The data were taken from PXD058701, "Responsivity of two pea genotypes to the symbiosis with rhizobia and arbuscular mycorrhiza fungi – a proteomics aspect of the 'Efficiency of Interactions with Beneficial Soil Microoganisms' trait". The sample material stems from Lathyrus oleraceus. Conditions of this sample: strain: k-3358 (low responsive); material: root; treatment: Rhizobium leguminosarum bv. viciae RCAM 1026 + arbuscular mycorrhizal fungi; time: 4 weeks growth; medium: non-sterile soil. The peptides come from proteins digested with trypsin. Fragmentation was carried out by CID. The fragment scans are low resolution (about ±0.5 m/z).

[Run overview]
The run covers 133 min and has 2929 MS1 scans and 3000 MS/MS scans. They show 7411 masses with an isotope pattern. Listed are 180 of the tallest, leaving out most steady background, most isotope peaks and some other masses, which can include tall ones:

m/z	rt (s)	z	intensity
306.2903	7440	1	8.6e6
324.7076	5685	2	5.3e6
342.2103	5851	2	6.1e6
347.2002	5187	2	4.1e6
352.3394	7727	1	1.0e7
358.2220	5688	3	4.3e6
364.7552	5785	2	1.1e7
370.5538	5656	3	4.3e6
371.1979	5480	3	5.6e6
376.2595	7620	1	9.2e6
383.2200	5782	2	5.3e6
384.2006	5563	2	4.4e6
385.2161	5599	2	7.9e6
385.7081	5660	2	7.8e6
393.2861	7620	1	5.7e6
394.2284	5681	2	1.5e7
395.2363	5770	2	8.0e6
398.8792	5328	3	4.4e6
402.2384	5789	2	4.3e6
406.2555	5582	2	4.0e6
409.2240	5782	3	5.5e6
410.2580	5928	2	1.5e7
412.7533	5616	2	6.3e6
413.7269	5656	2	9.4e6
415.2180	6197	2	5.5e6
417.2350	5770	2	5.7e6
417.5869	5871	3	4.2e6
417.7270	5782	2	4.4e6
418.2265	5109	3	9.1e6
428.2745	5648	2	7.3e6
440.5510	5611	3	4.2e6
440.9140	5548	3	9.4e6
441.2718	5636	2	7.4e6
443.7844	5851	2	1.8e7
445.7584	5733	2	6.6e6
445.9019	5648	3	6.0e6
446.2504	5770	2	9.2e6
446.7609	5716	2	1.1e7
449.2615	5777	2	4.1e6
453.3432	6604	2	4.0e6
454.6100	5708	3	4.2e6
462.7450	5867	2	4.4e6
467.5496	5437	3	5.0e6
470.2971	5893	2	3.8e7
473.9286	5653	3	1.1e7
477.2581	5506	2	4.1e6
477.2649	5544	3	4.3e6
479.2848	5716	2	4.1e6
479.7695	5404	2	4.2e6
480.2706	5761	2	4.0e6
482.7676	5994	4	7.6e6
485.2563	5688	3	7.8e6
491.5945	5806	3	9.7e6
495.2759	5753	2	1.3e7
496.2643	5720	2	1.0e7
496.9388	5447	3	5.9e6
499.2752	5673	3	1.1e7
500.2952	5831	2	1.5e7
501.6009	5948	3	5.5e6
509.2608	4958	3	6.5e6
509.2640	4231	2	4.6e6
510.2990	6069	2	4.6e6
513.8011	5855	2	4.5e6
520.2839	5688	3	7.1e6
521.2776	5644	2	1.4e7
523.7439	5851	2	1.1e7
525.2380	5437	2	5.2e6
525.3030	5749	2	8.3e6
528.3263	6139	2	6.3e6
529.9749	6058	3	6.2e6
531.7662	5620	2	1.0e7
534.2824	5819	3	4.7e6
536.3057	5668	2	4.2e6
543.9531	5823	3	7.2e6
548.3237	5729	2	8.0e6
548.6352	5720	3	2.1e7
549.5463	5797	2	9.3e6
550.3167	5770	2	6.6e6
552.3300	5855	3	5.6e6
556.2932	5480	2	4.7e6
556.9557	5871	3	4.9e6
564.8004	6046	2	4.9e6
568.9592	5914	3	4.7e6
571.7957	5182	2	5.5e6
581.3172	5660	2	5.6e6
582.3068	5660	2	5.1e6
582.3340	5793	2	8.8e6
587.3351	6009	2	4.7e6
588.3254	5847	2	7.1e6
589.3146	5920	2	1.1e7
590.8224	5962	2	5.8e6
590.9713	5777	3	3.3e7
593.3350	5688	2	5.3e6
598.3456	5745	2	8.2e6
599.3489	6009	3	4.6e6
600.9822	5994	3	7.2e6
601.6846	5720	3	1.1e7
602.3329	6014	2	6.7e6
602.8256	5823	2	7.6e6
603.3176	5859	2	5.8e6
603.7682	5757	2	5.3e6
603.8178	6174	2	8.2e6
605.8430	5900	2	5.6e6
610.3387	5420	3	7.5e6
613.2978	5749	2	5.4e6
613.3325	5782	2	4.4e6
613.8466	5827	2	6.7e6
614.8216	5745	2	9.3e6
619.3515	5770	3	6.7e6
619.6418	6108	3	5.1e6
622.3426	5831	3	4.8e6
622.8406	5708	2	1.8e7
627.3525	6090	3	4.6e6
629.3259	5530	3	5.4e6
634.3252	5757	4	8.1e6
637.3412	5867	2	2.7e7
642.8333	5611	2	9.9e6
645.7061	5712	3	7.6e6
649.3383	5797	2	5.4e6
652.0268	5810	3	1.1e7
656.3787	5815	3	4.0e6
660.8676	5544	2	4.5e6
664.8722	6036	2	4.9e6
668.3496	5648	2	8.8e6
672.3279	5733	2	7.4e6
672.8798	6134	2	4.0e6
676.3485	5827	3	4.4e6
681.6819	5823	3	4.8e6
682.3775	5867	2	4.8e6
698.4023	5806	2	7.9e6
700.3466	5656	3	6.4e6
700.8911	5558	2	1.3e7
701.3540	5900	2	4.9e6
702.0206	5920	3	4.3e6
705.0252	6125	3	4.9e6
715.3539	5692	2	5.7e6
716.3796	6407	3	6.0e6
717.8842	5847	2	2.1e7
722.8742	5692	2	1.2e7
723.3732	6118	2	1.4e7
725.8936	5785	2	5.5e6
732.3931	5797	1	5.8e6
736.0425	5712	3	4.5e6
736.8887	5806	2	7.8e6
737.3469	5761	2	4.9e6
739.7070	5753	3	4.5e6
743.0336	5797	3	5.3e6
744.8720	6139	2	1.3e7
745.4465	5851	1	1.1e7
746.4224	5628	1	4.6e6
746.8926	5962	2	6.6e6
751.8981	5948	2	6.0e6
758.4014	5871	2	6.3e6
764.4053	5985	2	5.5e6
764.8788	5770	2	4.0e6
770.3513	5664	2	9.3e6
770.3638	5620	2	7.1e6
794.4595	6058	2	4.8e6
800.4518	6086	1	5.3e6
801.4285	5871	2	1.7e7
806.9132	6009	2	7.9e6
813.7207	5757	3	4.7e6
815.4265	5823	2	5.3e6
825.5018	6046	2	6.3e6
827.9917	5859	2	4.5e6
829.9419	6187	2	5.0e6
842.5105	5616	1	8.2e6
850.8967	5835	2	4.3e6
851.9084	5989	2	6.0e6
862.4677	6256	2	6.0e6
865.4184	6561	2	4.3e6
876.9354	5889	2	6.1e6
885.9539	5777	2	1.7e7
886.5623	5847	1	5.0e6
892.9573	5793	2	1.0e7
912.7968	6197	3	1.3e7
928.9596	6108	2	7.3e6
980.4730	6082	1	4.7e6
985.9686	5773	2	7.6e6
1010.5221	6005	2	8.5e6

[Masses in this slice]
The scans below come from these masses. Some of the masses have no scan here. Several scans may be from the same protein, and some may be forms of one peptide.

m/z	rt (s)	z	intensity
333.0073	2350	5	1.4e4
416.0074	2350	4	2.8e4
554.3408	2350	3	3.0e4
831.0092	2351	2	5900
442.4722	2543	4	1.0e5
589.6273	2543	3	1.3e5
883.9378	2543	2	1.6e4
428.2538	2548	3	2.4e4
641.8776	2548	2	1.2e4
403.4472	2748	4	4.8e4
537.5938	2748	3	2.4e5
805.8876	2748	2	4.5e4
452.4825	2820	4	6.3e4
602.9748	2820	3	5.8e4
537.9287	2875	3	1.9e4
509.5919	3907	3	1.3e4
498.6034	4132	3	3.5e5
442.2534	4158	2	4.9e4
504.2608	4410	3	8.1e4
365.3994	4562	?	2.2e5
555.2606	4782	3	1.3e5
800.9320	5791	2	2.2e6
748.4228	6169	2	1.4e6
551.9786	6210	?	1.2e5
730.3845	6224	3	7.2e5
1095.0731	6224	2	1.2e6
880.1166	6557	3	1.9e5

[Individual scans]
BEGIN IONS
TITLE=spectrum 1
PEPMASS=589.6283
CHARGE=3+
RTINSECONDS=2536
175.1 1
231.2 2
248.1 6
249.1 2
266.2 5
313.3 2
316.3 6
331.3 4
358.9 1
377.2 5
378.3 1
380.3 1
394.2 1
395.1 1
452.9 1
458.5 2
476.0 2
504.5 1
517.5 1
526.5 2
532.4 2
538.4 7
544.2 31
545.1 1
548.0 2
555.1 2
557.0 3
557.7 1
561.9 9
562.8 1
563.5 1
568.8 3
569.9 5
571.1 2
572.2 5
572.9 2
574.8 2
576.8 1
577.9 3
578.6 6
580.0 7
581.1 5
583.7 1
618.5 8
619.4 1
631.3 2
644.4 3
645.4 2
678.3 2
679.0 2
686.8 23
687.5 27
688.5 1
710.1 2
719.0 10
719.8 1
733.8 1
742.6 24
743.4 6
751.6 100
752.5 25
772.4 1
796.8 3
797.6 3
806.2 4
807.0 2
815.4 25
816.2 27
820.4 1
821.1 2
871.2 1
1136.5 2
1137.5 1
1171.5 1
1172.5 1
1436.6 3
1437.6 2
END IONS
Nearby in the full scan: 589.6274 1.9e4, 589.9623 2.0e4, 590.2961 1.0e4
Proposed peptide: HKEHIAAYGEGNERR
How sure: 0.99
Protein: Glutamine synthetase root isozyme A (GS3A, P07694) (or a close relative)
What each peak is: 331.3 y(2)+; 631.3 y(5)+; 316.3 y(5)++; 526.5 y(9)++; 561.9 y(10)++; 618.5 y(11)++; 686.8 y(12)++; 751.6 y(13)++; 815.4 y(14)++; 544.2 y(14)+++; 266.2 b(2)+; 532.4 b(4)+; 476.0 b(8)++; 1136.5 b(10)+; 568.8 b(10)++; 1436.6 b(13)+; 719.0 b(13)++; 796.8 b(14)++; 742.6 y(13)-H2O++; 248.1 b(2)-H2O+; 377.2 b(3)-H2O+; 710.1 b(13)-H2O++; 378.3 b(3)-H2O+ isotope; 1137.5 b(10)+ isotope; 1437.6 b(13)+ isotope

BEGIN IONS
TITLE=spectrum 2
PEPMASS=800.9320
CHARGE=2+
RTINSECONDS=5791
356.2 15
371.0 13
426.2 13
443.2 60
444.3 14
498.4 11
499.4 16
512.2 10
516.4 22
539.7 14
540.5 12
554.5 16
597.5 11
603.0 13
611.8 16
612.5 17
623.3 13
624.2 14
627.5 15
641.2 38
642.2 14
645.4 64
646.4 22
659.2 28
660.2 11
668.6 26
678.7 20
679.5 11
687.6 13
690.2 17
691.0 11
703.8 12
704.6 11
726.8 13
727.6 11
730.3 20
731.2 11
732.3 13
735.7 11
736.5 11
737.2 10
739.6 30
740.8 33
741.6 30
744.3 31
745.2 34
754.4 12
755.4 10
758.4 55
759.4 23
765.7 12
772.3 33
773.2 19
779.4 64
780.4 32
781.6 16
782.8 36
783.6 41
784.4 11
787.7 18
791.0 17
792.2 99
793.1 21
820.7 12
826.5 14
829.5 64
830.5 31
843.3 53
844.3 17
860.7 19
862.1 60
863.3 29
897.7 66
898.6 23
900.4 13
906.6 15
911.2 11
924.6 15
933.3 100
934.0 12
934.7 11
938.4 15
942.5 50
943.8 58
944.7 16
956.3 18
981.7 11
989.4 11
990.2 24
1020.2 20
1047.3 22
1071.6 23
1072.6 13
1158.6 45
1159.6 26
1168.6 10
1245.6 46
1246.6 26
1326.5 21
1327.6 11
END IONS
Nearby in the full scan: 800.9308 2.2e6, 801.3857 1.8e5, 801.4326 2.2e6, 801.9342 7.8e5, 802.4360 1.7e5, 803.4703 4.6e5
Proposed peptide: [Acetyl]-ANQSSELAIEQLKK
How sure: 0.99
Protein: Carbonic anhydrase (KIW84_053353, A0A9D5AIP4)
What each peak is: 516.4 y(4)+; 645.4 y(5)+; 758.4 y(6)+; 829.5 y(7)+; 942.5 y(8)+; 1071.6 y(9)+; 1158.6 y(10)+; 1245.6 y(11)+; 623.3 y(11)++; 744.3 y(13)++; 356.2 b(3)+; 443.2 b(4)+; 659.2 b(6)+; 772.3 b(7)+; 843.3 b(8)+; 956.3 b(9)+; 1326.5 b(12)+; 924.6 y(8)-H2O+; 426.2 b(4)-NH3+; 512.2 b(5)-H2O+; 641.2 b(6)-H2O+; 938.4 b(9)-H2O+; 792.2 precursor-H2O++; 444.3 b(4)+ isotope; 646.4 y(5)+ isotope; 660.2 b(6)+ isotope; 759.4 y(6)+ isotope; 773.2 b(7)+ isotope; 830.5 y(7)+ isotope; 844.3 b(8)+ isotope; 1072.6 y(9)+ isotope; 1159.6 y(10)+ isotope; 1246.6 y(11)+ isotope; 1327.6 b(12)+ isotope

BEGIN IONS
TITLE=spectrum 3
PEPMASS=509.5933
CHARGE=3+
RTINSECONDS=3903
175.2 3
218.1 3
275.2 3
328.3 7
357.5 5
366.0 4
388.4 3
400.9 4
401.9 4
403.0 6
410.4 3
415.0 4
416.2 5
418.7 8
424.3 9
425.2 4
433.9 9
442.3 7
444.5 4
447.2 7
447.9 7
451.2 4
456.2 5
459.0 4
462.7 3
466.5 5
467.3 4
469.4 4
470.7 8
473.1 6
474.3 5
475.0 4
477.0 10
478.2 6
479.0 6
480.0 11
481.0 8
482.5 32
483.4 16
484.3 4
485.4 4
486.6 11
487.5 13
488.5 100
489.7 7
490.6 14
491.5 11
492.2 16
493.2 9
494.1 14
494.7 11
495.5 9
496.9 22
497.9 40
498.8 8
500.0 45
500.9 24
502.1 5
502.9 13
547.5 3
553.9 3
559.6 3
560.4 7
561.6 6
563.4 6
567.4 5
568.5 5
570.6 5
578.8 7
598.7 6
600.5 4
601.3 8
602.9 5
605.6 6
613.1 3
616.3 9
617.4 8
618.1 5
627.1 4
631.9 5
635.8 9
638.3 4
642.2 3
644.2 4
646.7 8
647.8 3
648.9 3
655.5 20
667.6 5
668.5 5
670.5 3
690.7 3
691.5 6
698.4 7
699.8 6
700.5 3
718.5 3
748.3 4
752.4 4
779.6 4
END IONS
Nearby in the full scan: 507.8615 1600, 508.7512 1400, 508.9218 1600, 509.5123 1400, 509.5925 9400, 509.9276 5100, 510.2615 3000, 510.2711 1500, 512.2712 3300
Proposed peptide: SM[Oxidation]RENGGYEVIKK
How sure: 0.99
Protein: Glutamine synthetase root isozyme A (GS3A, P07694) (or a close relative)
What each peak is: 275.2 y(2)+; 388.4 y(3)+; 487.5 y(4)+; 616.3 y(5)+; 418.7 y(7)++; 646.7 y(11)++; 748.3 b(7)+; 492.2 a(4)+

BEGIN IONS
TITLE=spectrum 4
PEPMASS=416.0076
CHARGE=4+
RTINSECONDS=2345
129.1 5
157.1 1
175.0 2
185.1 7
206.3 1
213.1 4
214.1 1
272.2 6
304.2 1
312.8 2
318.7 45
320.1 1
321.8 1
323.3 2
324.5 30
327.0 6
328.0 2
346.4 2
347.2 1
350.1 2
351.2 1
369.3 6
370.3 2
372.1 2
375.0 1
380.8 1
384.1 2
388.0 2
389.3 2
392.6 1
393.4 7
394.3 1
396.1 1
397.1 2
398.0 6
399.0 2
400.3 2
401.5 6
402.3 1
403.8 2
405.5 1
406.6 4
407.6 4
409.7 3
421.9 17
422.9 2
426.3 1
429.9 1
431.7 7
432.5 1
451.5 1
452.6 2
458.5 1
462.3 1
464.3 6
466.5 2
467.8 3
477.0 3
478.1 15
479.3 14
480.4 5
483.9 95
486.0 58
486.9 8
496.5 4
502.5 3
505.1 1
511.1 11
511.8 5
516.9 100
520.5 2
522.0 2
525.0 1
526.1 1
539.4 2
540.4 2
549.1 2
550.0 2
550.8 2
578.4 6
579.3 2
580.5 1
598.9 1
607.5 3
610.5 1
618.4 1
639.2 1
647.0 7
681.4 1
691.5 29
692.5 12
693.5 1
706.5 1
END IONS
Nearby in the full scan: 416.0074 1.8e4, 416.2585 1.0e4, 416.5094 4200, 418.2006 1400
Proposed peptide: IVRPPKKGSAAQRPR
How sure: 0.99
Protein: 40S ribosomal protein S7 (KIW84_011020, A0A9D4YMG3)
What each peak is: 175.0 y(1)+; 272.2 y(2)+; 421.9 y(8)++; 486.0 y(9)++; 324.5 y(9)+++; 550.0 y(10)++; 647.0 y(12)++; 483.9 y(13)+++; 516.9 y(14)+++; 213.1 b(2)+; 369.3 b(3)+; 691.5 b(6)+; 511.1 y(14)-H2O+++ or y(14)-NH3+++; 370.3 b(3)+ isotope; 692.5 b(6)+ isotope

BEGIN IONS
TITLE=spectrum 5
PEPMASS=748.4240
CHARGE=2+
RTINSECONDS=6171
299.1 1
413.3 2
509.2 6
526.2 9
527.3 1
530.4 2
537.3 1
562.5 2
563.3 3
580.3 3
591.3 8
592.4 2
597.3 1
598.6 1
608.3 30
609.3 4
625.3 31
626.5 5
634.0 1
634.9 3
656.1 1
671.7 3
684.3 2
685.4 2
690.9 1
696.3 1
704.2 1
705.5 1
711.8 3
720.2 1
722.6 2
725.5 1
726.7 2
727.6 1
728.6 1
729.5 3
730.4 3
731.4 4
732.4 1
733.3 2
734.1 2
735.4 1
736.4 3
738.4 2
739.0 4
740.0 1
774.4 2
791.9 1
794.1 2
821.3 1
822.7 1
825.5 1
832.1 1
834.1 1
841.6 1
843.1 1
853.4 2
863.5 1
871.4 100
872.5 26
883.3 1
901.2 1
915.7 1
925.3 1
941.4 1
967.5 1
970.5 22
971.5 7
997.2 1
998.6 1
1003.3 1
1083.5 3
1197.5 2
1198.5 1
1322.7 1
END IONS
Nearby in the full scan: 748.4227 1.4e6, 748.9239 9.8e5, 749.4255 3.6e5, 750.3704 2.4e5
Proposed peptide: NIANIVPPFNQLR
How sure: 0.99
Protein: Carbonic anhydrase (KIW84_053353, A0A9D5AIP4)
What each peak is: 774.4 y(6)+; 871.4 y(7)+; 970.5 y(8)+; 1083.5 y(9)+; 1197.5 y(10)+; 634.9 y(11)++; 526.2 b(5)+; 625.3 b(6)+; 509.2 b(5)-NH3+; 608.3 b(6)-NH3+; 527.3 b(5)+ isotope; 609.3 b(6)-NH3+ isotope; 626.5 b(6)+ isotope; 872.5 y(7)+ isotope; 971.5 y(8)+ isotope; 1198.5 y(10)+ isotope

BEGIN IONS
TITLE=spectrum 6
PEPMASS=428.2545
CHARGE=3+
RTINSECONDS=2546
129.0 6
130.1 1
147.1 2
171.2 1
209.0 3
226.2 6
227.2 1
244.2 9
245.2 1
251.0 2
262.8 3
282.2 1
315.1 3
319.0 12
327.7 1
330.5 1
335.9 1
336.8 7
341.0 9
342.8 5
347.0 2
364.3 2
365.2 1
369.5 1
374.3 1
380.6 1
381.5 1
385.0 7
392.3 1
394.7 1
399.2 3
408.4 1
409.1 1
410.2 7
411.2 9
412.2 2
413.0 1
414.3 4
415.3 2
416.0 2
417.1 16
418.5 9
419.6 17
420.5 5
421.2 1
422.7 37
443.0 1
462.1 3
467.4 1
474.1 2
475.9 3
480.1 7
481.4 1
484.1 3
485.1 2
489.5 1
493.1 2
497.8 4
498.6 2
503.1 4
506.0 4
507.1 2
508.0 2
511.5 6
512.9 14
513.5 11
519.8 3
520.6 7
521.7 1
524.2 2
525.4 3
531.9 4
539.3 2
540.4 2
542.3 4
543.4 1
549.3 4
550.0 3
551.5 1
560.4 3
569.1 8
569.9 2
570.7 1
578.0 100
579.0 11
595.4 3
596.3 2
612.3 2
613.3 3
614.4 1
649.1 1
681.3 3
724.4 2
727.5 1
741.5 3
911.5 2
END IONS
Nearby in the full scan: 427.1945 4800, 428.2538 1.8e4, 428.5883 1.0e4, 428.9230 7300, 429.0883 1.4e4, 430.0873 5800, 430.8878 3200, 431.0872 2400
Proposed peptide: KGLEQGKQVAPK
How sure: 0.99
Protein: Hyaluronan/mRNA-binding protein domain-containing protein (KIW84_046335, A0A9D5AT22)
What each peak is: 244.2 y(2)+; 315.1 y(3)+; 414.3 y(4)+; 542.3 y(5)+; 364.3 y(7)++; 549.3 y(10)++; 578.0 y(11)++; 613.3 b(6)+; 741.5 b(7)+; 226.2 y(2)-H2O+; 411.2 b(4)-NH3+; 412.2 b(4)-NH3+ isotope; 543.4 y(5)+ isotope; 614.4 b(6)+ isotope

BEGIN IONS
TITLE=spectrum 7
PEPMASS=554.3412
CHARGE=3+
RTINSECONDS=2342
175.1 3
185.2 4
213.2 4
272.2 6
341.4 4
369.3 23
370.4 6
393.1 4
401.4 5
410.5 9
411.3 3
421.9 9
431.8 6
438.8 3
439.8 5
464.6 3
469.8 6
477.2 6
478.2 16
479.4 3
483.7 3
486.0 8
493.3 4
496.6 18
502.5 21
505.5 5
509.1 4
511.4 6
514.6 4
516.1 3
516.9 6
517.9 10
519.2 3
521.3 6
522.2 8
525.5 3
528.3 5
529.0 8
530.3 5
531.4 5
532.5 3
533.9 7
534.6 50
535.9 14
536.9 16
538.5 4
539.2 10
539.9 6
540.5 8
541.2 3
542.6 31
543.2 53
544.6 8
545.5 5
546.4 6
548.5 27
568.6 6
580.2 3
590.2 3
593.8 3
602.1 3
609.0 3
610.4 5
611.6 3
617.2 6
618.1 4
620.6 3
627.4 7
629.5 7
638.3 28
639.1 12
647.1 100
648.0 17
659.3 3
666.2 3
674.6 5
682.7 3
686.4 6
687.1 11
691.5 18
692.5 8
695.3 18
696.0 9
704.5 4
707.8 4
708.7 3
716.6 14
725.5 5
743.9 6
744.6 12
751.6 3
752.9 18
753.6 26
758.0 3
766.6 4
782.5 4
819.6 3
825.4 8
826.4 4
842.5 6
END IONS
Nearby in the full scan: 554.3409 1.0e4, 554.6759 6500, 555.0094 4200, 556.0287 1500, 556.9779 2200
The same neutral mass as scan 4, at another charge and at about the same time. Shared peaks include that scan's b(2)+, b(3)+, b(6)+, y(1)+, y(2)+, y(8)++ and y(12)++.
Proposed peptide: IVRPPKKGSAAQRPR
How sure: 0.99
Protein: 40S ribosomal protein S7 (KIW84_011020, A0A9D4YMG3)
What each peak is: 175.1 y(1)+; 272.2 y(2)+; 627.4 y(5)+; 842.5 y(8)+; 421.9 y(8)++; 647.1 y(12)++; 213.2 b(2)+; 369.3 b(3)+; 691.5 b(6)+; 819.6 b(7)+; 410.5 b(7)++; 517.9 b(10)++; 695.3 b(13)++; 496.6 b(14)+++; 539.2 y(4)-NH3+; 548.5 precursor-H2O+++; 370.4 b(3)+ isotope; 692.5 b(6)+ isotope

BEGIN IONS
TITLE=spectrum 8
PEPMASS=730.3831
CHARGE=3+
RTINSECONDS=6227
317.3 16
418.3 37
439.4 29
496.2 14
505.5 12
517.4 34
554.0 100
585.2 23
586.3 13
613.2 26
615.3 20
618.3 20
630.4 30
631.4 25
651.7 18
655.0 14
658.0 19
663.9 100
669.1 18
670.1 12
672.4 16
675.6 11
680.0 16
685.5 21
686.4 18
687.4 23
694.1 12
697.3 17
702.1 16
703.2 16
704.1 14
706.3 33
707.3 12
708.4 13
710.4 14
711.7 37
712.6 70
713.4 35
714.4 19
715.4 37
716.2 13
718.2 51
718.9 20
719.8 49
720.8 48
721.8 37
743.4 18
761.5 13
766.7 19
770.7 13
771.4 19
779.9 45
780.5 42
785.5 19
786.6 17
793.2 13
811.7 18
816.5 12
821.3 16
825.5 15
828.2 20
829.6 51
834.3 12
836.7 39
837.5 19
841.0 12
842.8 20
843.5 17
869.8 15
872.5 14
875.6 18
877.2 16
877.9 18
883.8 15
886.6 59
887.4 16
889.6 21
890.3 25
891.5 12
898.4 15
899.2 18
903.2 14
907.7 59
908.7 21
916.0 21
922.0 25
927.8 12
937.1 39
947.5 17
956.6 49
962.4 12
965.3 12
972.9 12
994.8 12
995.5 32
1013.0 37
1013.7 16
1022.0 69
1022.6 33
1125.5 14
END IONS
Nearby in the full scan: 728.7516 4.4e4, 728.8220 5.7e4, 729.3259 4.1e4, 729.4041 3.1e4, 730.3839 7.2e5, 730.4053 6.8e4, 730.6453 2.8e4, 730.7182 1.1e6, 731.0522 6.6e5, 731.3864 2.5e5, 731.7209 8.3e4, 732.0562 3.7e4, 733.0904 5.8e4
Proposed peptide: EAPSFVEQATEQEILVTGIK
How sure: 0.99
Protein: ATP synthase subunit beta (KIW84_065960, A0A9D4WEE2)
What each peak is: 317.3 y(3)+; 418.3 y(4)+; 517.4 y(5)+; 630.4 y(6)+; 743.4 y(7)+; 872.5 y(8)+; 715.4 y(13)++; 779.9 y(14)++; 829.6 y(15)++; 903.2 y(16)++; 995.5 y(18)++; 886.6 b(16)++; 937.1 b(17)++; 1022.0 b(19)++; 956.6 b(18)-H2O++; 1013.0 b(19)-H2O++

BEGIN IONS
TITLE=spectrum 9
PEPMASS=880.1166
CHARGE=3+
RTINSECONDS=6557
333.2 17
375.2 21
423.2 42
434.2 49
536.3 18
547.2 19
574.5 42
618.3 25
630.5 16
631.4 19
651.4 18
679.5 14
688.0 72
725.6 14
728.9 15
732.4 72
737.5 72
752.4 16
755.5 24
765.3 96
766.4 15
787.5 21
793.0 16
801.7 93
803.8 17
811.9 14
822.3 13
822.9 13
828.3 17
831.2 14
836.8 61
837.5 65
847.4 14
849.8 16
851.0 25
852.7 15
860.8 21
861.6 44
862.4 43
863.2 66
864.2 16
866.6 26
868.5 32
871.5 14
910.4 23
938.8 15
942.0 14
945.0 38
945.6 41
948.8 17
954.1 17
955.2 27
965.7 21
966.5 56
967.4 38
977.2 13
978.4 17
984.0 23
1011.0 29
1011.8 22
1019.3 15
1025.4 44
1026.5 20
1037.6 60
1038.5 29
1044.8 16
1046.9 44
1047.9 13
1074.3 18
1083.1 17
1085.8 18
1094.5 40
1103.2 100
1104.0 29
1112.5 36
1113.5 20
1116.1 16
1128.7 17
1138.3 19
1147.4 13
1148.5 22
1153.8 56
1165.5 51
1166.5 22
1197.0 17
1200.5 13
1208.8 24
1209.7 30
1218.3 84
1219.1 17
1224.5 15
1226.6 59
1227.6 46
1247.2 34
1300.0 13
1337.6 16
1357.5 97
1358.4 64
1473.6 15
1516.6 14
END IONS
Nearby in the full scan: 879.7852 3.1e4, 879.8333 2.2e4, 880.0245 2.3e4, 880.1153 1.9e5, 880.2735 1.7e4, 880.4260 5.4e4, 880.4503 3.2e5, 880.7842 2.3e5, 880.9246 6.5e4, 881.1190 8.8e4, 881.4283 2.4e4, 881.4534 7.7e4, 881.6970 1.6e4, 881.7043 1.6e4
Proposed peptide: VFVQPHYLENFVQASFNALTEGK
How sure: 0.99
Protein: Phosphoglucomutase, cytoplasmic (PGM1, Q9SM60)
What each peak is: 333.2 y(3)+; 434.2 y(4)+; 547.2 y(5)+; 618.3 y(6)+; 732.4 y(7)+; 966.5 y(9)+; 1037.6 y(10)+; 1165.5 y(11)+; 1083.1 y(19)++; 1147.4 y(20)++; 765.3 y(20)+++; 871.5 b(7)+; 688.0 b(11)++; 737.5 b(12)++; 801.7 b(13)++; 836.8 b(14)++; 954.1 b(16)++; 1011.0 b(17)++; 1046.9 b(18)++; 1103.2 b(19)++; 1153.8 b(20)++; 1218.3 b(21)++; 967.4 y(9)+ isotope; 1038.5 y(10)+ isotope; 1166.5 y(11)+ isotope

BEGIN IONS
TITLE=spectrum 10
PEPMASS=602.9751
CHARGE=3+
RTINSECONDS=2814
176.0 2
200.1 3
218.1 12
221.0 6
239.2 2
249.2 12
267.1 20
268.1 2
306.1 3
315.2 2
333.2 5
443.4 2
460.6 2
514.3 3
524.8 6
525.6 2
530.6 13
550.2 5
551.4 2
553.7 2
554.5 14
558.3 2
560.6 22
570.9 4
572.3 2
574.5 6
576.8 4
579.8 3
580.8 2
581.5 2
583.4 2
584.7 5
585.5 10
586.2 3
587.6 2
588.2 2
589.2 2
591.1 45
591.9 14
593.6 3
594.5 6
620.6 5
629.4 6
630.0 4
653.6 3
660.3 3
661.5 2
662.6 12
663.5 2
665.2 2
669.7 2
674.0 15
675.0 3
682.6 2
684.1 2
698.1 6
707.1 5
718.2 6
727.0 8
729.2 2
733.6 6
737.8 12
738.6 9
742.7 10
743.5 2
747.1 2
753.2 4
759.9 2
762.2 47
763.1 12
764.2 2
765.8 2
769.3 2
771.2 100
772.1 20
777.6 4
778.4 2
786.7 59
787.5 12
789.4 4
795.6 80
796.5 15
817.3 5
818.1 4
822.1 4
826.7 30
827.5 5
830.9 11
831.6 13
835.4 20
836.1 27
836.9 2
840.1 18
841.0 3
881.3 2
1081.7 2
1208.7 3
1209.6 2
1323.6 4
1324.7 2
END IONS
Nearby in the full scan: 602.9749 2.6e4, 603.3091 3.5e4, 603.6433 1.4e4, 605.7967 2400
Proposed peptide: HEGPEVNREVAQKDAK
How sure: 0.99
Protein: Annexin (KIW84_010728, A0A9D5BE94)
What each peak is: 218.1 y(2)+; 333.2 y(3)+; 660.3 y(6)+; 579.8 y(10)++; 629.4 y(11)++; 742.7 y(13)++; 771.2 y(14)++; 835.4 y(15)++; 267.1 b(2)+; 550.2 b(5)+; 574.5 b(10)++; 674.0 b(12)++; 737.8 b(13)++; 795.6 b(14)++; 530.6 b(14)+++; 830.9 b(15)++; 554.5 b(15)+++; 200.1 y(2)-H2O+; 572.3 y(5)-NH3+; 762.2 y(14)-H2O++; 826.7 y(15)-H2O++; 249.2 b(2)-H2O+; 306.1 b(3)-H2O+; 239.2 a(2)+; 551.4 b(5)+ isotope

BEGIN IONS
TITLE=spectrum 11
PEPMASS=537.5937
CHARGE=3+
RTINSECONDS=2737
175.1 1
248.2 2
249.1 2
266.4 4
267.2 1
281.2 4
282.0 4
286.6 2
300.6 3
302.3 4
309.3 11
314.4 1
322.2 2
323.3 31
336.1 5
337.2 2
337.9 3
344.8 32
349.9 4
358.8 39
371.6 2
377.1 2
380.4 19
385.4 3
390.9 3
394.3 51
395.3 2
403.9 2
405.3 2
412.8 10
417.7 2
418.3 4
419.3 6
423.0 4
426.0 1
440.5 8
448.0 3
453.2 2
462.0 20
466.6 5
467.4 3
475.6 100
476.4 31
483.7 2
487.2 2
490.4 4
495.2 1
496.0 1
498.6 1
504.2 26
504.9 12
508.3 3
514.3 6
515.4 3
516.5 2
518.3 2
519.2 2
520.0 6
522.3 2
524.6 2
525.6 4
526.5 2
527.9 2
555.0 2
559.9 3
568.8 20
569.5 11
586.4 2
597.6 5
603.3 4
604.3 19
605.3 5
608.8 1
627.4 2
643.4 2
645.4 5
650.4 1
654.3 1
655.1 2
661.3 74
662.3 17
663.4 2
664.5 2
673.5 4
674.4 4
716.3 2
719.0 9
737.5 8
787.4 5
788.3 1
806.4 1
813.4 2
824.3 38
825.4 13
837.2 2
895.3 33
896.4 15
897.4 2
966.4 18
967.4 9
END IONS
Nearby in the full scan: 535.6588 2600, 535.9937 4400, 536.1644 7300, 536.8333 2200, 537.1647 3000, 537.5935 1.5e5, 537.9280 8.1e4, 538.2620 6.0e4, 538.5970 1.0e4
Relative to scan 1, this peptide measures about 156.10 Da lighter. Shared peaks include scan 1's b(8)++, b(10)++ and b(13)++. Moved by the same mass, divided by the ion's charge: scan 1's y(10)++ to 483.7 (y(9)++ here), y(13)++ to 673.5 (y(12)++ here).
Proposed peptide: HKEHIAAYGEGNER
How sure: 0.99
Protein: Glutamine synthetase root isozyme A (GS3A, P07694) (or a close relative)
What each peak is: 418.3 y(3)+; 604.3 y(5)+; 661.3 y(6)+; 824.3 y(7)+; 412.8 y(7)++; 895.3 y(8)+; 966.4 y(9)+; 483.7 y(9)++; 673.5 y(12)++; 323.3 b(5)++; 716.3 b(6)+; 358.8 b(6)++; 787.4 b(7)+; 394.3 b(7)++; 475.6 b(8)++; 568.8 b(10)++; 719.0 b(13)++; 514.3 b(4)-H2O+; 504.2 b(9)++ or a(4)+; 515.4 b(4)-H2O+ isotope; 605.3 y(5)+ isotope; 662.3 y(6)+ isotope; 788.3 b(7)+ isotope; 825.4 y(7)+ isotope; 896.4 y(8)+ isotope; 967.4 y(9)+ isotope

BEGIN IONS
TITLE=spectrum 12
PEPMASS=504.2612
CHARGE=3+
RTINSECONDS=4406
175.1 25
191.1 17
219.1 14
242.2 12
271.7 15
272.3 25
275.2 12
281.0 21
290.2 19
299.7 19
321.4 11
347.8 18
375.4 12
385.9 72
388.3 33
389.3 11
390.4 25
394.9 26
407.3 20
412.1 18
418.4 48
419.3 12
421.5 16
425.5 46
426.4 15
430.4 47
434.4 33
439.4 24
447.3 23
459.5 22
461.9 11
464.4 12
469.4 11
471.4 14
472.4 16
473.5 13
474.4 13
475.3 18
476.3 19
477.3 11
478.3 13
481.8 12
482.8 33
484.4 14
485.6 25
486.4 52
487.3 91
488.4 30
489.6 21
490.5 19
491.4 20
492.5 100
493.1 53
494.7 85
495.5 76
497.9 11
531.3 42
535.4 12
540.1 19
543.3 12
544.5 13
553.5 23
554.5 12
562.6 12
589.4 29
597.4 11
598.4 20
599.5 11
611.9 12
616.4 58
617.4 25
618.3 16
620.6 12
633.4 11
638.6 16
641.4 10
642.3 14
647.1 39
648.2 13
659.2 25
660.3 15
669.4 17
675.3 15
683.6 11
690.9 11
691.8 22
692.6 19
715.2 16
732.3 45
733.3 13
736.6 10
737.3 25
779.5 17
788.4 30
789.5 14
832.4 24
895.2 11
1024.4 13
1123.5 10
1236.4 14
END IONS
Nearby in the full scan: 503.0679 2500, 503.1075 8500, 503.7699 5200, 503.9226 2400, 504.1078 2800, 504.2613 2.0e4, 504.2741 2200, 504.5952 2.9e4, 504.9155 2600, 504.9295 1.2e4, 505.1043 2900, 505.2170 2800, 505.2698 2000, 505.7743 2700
Against scan 3, the neutral mass is about 16.00 Da lighter. Shared peaks include that scan's y(2)+, y(3)+, y(4)+, y(5)+, y(7)++ and y(11)++. Moved by the same mass: that scan's b(7)+ to 732.3.
Proposed peptide: SMRENGGYEVIKK
How sure: 0.99
Protein: Glutamine synthetase root isozyme A (GS3A, P07694) (or a close relative)
What each peak is: 275.2 y(2)+; 388.3 y(3)+; 487.3 y(4)+; 616.4 y(5)+; 779.5 y(6)+; 390.4 y(6)++; 418.4 y(7)++; 447.3 y(8)++; 647.1 y(11)++; 219.1 b(2)+; 675.3 b(6)+; 732.3 b(7)+; 1024.4 b(9)+; 1123.5 b(10)+; 1236.4 b(11)+; 598.4 y(5)-H2O+; 191.1 a(2)+; 389.3 y(3)+ isotope; 488.4 y(4)+ isotope; 617.4 y(5)+ isotope; 733.3 b(7)+ isotope

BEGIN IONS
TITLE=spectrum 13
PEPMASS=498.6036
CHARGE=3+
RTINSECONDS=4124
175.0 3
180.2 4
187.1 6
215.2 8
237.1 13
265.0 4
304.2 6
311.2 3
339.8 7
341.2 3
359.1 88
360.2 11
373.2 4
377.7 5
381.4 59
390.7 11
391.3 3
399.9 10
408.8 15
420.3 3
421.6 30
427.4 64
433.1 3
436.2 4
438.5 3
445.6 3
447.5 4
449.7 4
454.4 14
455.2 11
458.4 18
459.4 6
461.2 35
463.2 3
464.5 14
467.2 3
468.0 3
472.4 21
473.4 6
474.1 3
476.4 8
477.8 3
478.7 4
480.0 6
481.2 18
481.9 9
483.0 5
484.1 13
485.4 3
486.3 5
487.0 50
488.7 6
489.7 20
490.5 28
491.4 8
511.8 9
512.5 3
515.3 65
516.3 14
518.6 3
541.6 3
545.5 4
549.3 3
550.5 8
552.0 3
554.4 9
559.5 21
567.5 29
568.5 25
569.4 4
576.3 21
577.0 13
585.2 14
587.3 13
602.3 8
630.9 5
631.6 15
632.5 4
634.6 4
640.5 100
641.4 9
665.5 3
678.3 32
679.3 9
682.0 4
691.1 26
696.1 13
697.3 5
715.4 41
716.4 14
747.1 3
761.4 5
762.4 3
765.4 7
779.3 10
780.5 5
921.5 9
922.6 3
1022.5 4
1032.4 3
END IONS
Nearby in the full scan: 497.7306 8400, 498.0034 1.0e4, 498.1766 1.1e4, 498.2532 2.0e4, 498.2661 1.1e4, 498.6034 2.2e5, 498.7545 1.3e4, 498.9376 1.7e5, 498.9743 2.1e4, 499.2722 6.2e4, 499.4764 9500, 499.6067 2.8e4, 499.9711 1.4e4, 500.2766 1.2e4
Proposed peptide: LTKEDKTYGVPSR
How sure: 0.99
Protein: Guanine nucleotide-binding protein subunit beta (KIW84_070133, A0A9D4VEV3)
What each peak is: 175.0 y(1)+; 359.1 y(3)+; 458.4 y(4)+; 515.3 y(5)+; 678.3 y(6)+; 339.8 y(6)++; 779.3 y(7)+; 390.7 y(7)++; 1022.5 y(9)+; 511.8 y(9)++; 576.3 y(10)++; 640.5 y(11)++; 427.4 y(11)+++; 691.1 y(12)++; 461.2 y(12)+++; 215.2 b(2)+; 472.4 b(4)+; 587.3 b(5)+; 715.4 b(6)+; 408.8 b(7)++; 490.5 b(8)++; 381.4 y(7)-H2O++; 567.5 y(10)-H2O++; 399.9 b(7)-H2O++; 187.1 a(2)+; 454.4 y(8)++ or b(4)-H2O+; 559.5 b(10)-H2O++ or a(5)+; 360.2 y(3)+ isotope; 459.4 y(4)+ isotope; 473.4 b(4)+ isotope; 516.3 y(5)+ isotope; 679.3 y(6)+ isotope; 716.4 b(6)+ isotope; 780.5 y(7)+ isotope

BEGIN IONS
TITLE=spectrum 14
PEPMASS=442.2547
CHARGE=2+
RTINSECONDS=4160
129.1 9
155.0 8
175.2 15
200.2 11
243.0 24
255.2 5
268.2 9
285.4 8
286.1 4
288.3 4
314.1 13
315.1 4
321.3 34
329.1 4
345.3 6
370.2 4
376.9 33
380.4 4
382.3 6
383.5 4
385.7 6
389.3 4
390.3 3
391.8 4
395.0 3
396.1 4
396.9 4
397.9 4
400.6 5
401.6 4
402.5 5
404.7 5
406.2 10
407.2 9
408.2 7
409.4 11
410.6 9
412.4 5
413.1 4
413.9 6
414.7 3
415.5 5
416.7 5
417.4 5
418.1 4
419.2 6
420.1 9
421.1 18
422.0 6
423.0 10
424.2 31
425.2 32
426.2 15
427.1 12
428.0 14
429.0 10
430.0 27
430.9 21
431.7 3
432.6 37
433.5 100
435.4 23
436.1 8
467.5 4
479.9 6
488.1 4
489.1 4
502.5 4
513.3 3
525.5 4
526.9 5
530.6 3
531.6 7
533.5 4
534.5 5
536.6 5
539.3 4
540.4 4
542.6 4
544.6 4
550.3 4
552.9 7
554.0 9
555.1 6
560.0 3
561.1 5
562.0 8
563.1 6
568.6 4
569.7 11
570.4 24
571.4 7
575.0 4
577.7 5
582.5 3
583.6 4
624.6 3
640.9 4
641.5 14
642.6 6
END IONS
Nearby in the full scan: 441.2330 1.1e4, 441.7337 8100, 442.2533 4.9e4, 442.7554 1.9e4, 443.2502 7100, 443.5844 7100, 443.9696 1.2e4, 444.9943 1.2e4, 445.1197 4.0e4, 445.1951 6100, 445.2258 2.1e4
Proposed peptide: [Acetyl]-AEAKPGLR
How sure: 0.60
Alternative assignments: something unlisted - 0.40
Protein: Single-stranded DNA binding protein Ssb-like OB fold domain-containing protein (KIW84_043703, A0A9D4XED1), if the peptide is right
What each peak is: 175.2 y(1)+; 288.3 y(2)+; 345.3 y(3)+; 570.4 y(5)+; 641.5 y(6)+; 321.3 y(6)++; 243.0 b(2)+; 314.1 b(3)+; 539.3 b(5)+; 376.9 y(7)-H2O++; 424.2 b(4)-H2O+; 286.1 a(3)+; 433.5 precursor-H2O++; 571.4 y(5)+ isotope; 642.6 y(6)+ isotope

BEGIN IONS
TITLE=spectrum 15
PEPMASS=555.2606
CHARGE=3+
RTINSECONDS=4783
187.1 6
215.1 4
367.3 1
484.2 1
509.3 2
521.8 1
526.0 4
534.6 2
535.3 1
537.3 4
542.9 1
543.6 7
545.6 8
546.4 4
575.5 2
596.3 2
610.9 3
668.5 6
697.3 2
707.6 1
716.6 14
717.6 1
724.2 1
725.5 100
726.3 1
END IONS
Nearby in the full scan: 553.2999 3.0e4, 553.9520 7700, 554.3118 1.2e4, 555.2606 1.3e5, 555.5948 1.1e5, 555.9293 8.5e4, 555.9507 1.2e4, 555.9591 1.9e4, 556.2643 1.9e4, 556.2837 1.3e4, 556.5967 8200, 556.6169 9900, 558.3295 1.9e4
Proposed peptide: TLNDAVHSETSGNYR
How sure: 0.99
Protein: Annexin (KIW84_010728, A0A9D5BE94)
What each peak is: 610.9 y(11)++; 668.5 y(12)++; 725.5 y(13)++; 215.1 b(2)+; 534.6 b(10)++; 716.6 y(13)-H2O++; 187.1 a(2)+

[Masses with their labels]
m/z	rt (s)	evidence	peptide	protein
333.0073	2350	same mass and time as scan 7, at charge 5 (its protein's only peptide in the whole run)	IVRPPKKGSAAQRPR	40S ribosomal protein S7 (A0A9D4YMG3) (rests on one peptide)
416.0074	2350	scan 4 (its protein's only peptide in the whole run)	IVRPPKKGSAAQRPR	40S ribosomal protein S7 (A0A9D4YMG3) (rests on one peptide)
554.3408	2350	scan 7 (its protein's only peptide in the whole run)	IVRPPKKGSAAQRPR	40S ribosomal protein S7 (A0A9D4YMG3) (rests on one peptide)
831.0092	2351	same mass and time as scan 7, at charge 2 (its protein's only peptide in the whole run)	IVRPPKKGSAAQRPR	40S ribosomal protein S7 (A0A9D4YMG3) (rests on one peptide)
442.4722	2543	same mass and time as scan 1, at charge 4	HKEHIAAYGEGNERR	GS3A (or a close relative)
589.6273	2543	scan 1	HKEHIAAYGEGNERR	GS3A (or a close relative)
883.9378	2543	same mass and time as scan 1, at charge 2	HKEHIAAYGEGNERR	GS3A (or a close relative)
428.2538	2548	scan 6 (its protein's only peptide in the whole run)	KGLEQGKQVAPK	Hyaluronan/mRNA-binding protein domain-containing protein (A0A9D5AT22) (rests on one peptide)
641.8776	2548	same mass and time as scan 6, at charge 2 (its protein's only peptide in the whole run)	KGLEQGKQVAPK	Hyaluronan/mRNA-binding protein domain-containing protein (A0A9D5AT22) (rests on one peptide)
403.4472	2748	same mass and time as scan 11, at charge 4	HKEHIAAYGEGNER	GS3A (or a close relative)
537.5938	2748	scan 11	HKEHIAAYGEGNER	GS3A (or a close relative)
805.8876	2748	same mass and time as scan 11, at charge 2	HKEHIAAYGEGNER	GS3A (or a close relative)
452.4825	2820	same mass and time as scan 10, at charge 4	HEGPEVNREVAQKDAK	Annexin (A0A9D5BE94)
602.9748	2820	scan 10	HEGPEVNREVAQKDAK	Annexin (A0A9D5BE94)
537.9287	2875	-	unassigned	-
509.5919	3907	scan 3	SM[Oxidation]RENGGYEVIKK	GS3A (or a close relative)
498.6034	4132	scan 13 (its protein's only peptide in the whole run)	LTKEDKTYGVPSR	Guanine nucleotide-binding protein subunit beta (A0A9D4VEV3) (rests on one peptide)
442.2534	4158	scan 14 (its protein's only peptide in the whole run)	[Acetyl]-AEAKPGLR (uncertain)	Single-stranded DNA binding protein Ssb-like OB fold domain-containing protein (A0A9D4XED1), if the peptide is right (rests on one peptide)
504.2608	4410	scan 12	SMRENGGYEVIKK	GS3A (or a close relative)
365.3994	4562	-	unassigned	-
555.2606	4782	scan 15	TLNDAVHSETSGNYR	Annexin (A0A9D5BE94)
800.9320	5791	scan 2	[Acetyl]-ANQSSELAIEQLKK	Carbonic anhydrase (A0A9D5AIP4)
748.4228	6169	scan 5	NIANIVPPFNQLR	Carbonic anhydrase (A0A9D5AIP4)
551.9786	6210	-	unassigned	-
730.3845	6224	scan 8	EAPSFVEQATEQEILVTGIK	ATP synthase subunit beta (A0A9D4WEE2)
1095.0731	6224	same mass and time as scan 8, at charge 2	EAPSFVEQATEQEILVTGIK	ATP synthase subunit beta (A0A9D4WEE2)
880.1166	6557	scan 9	VFVQPHYLENFVQASFNALTEGK	PGM1

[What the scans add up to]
- Scans 1, 3, 11 and 12: 3 peptides of Glutamine synthetase root isozyme A (GS3A, P07694). These scans cover residues 256-268 and 277-291 of its 357 residues. Each could also come from a close relative.
- Scans 2 and 5: 2 peptides of Carbonic anhydrase (KIW84_053353, A0A9D5AIP4). These scans cover residues 2-15 and 107-119 of its 247 residues.
- Scans 10 and 15: 2 peptides of Annexin (KIW84_010728, A0A9D5BE94). These scans cover residues 157-172 and 290-304 of its 315 residues.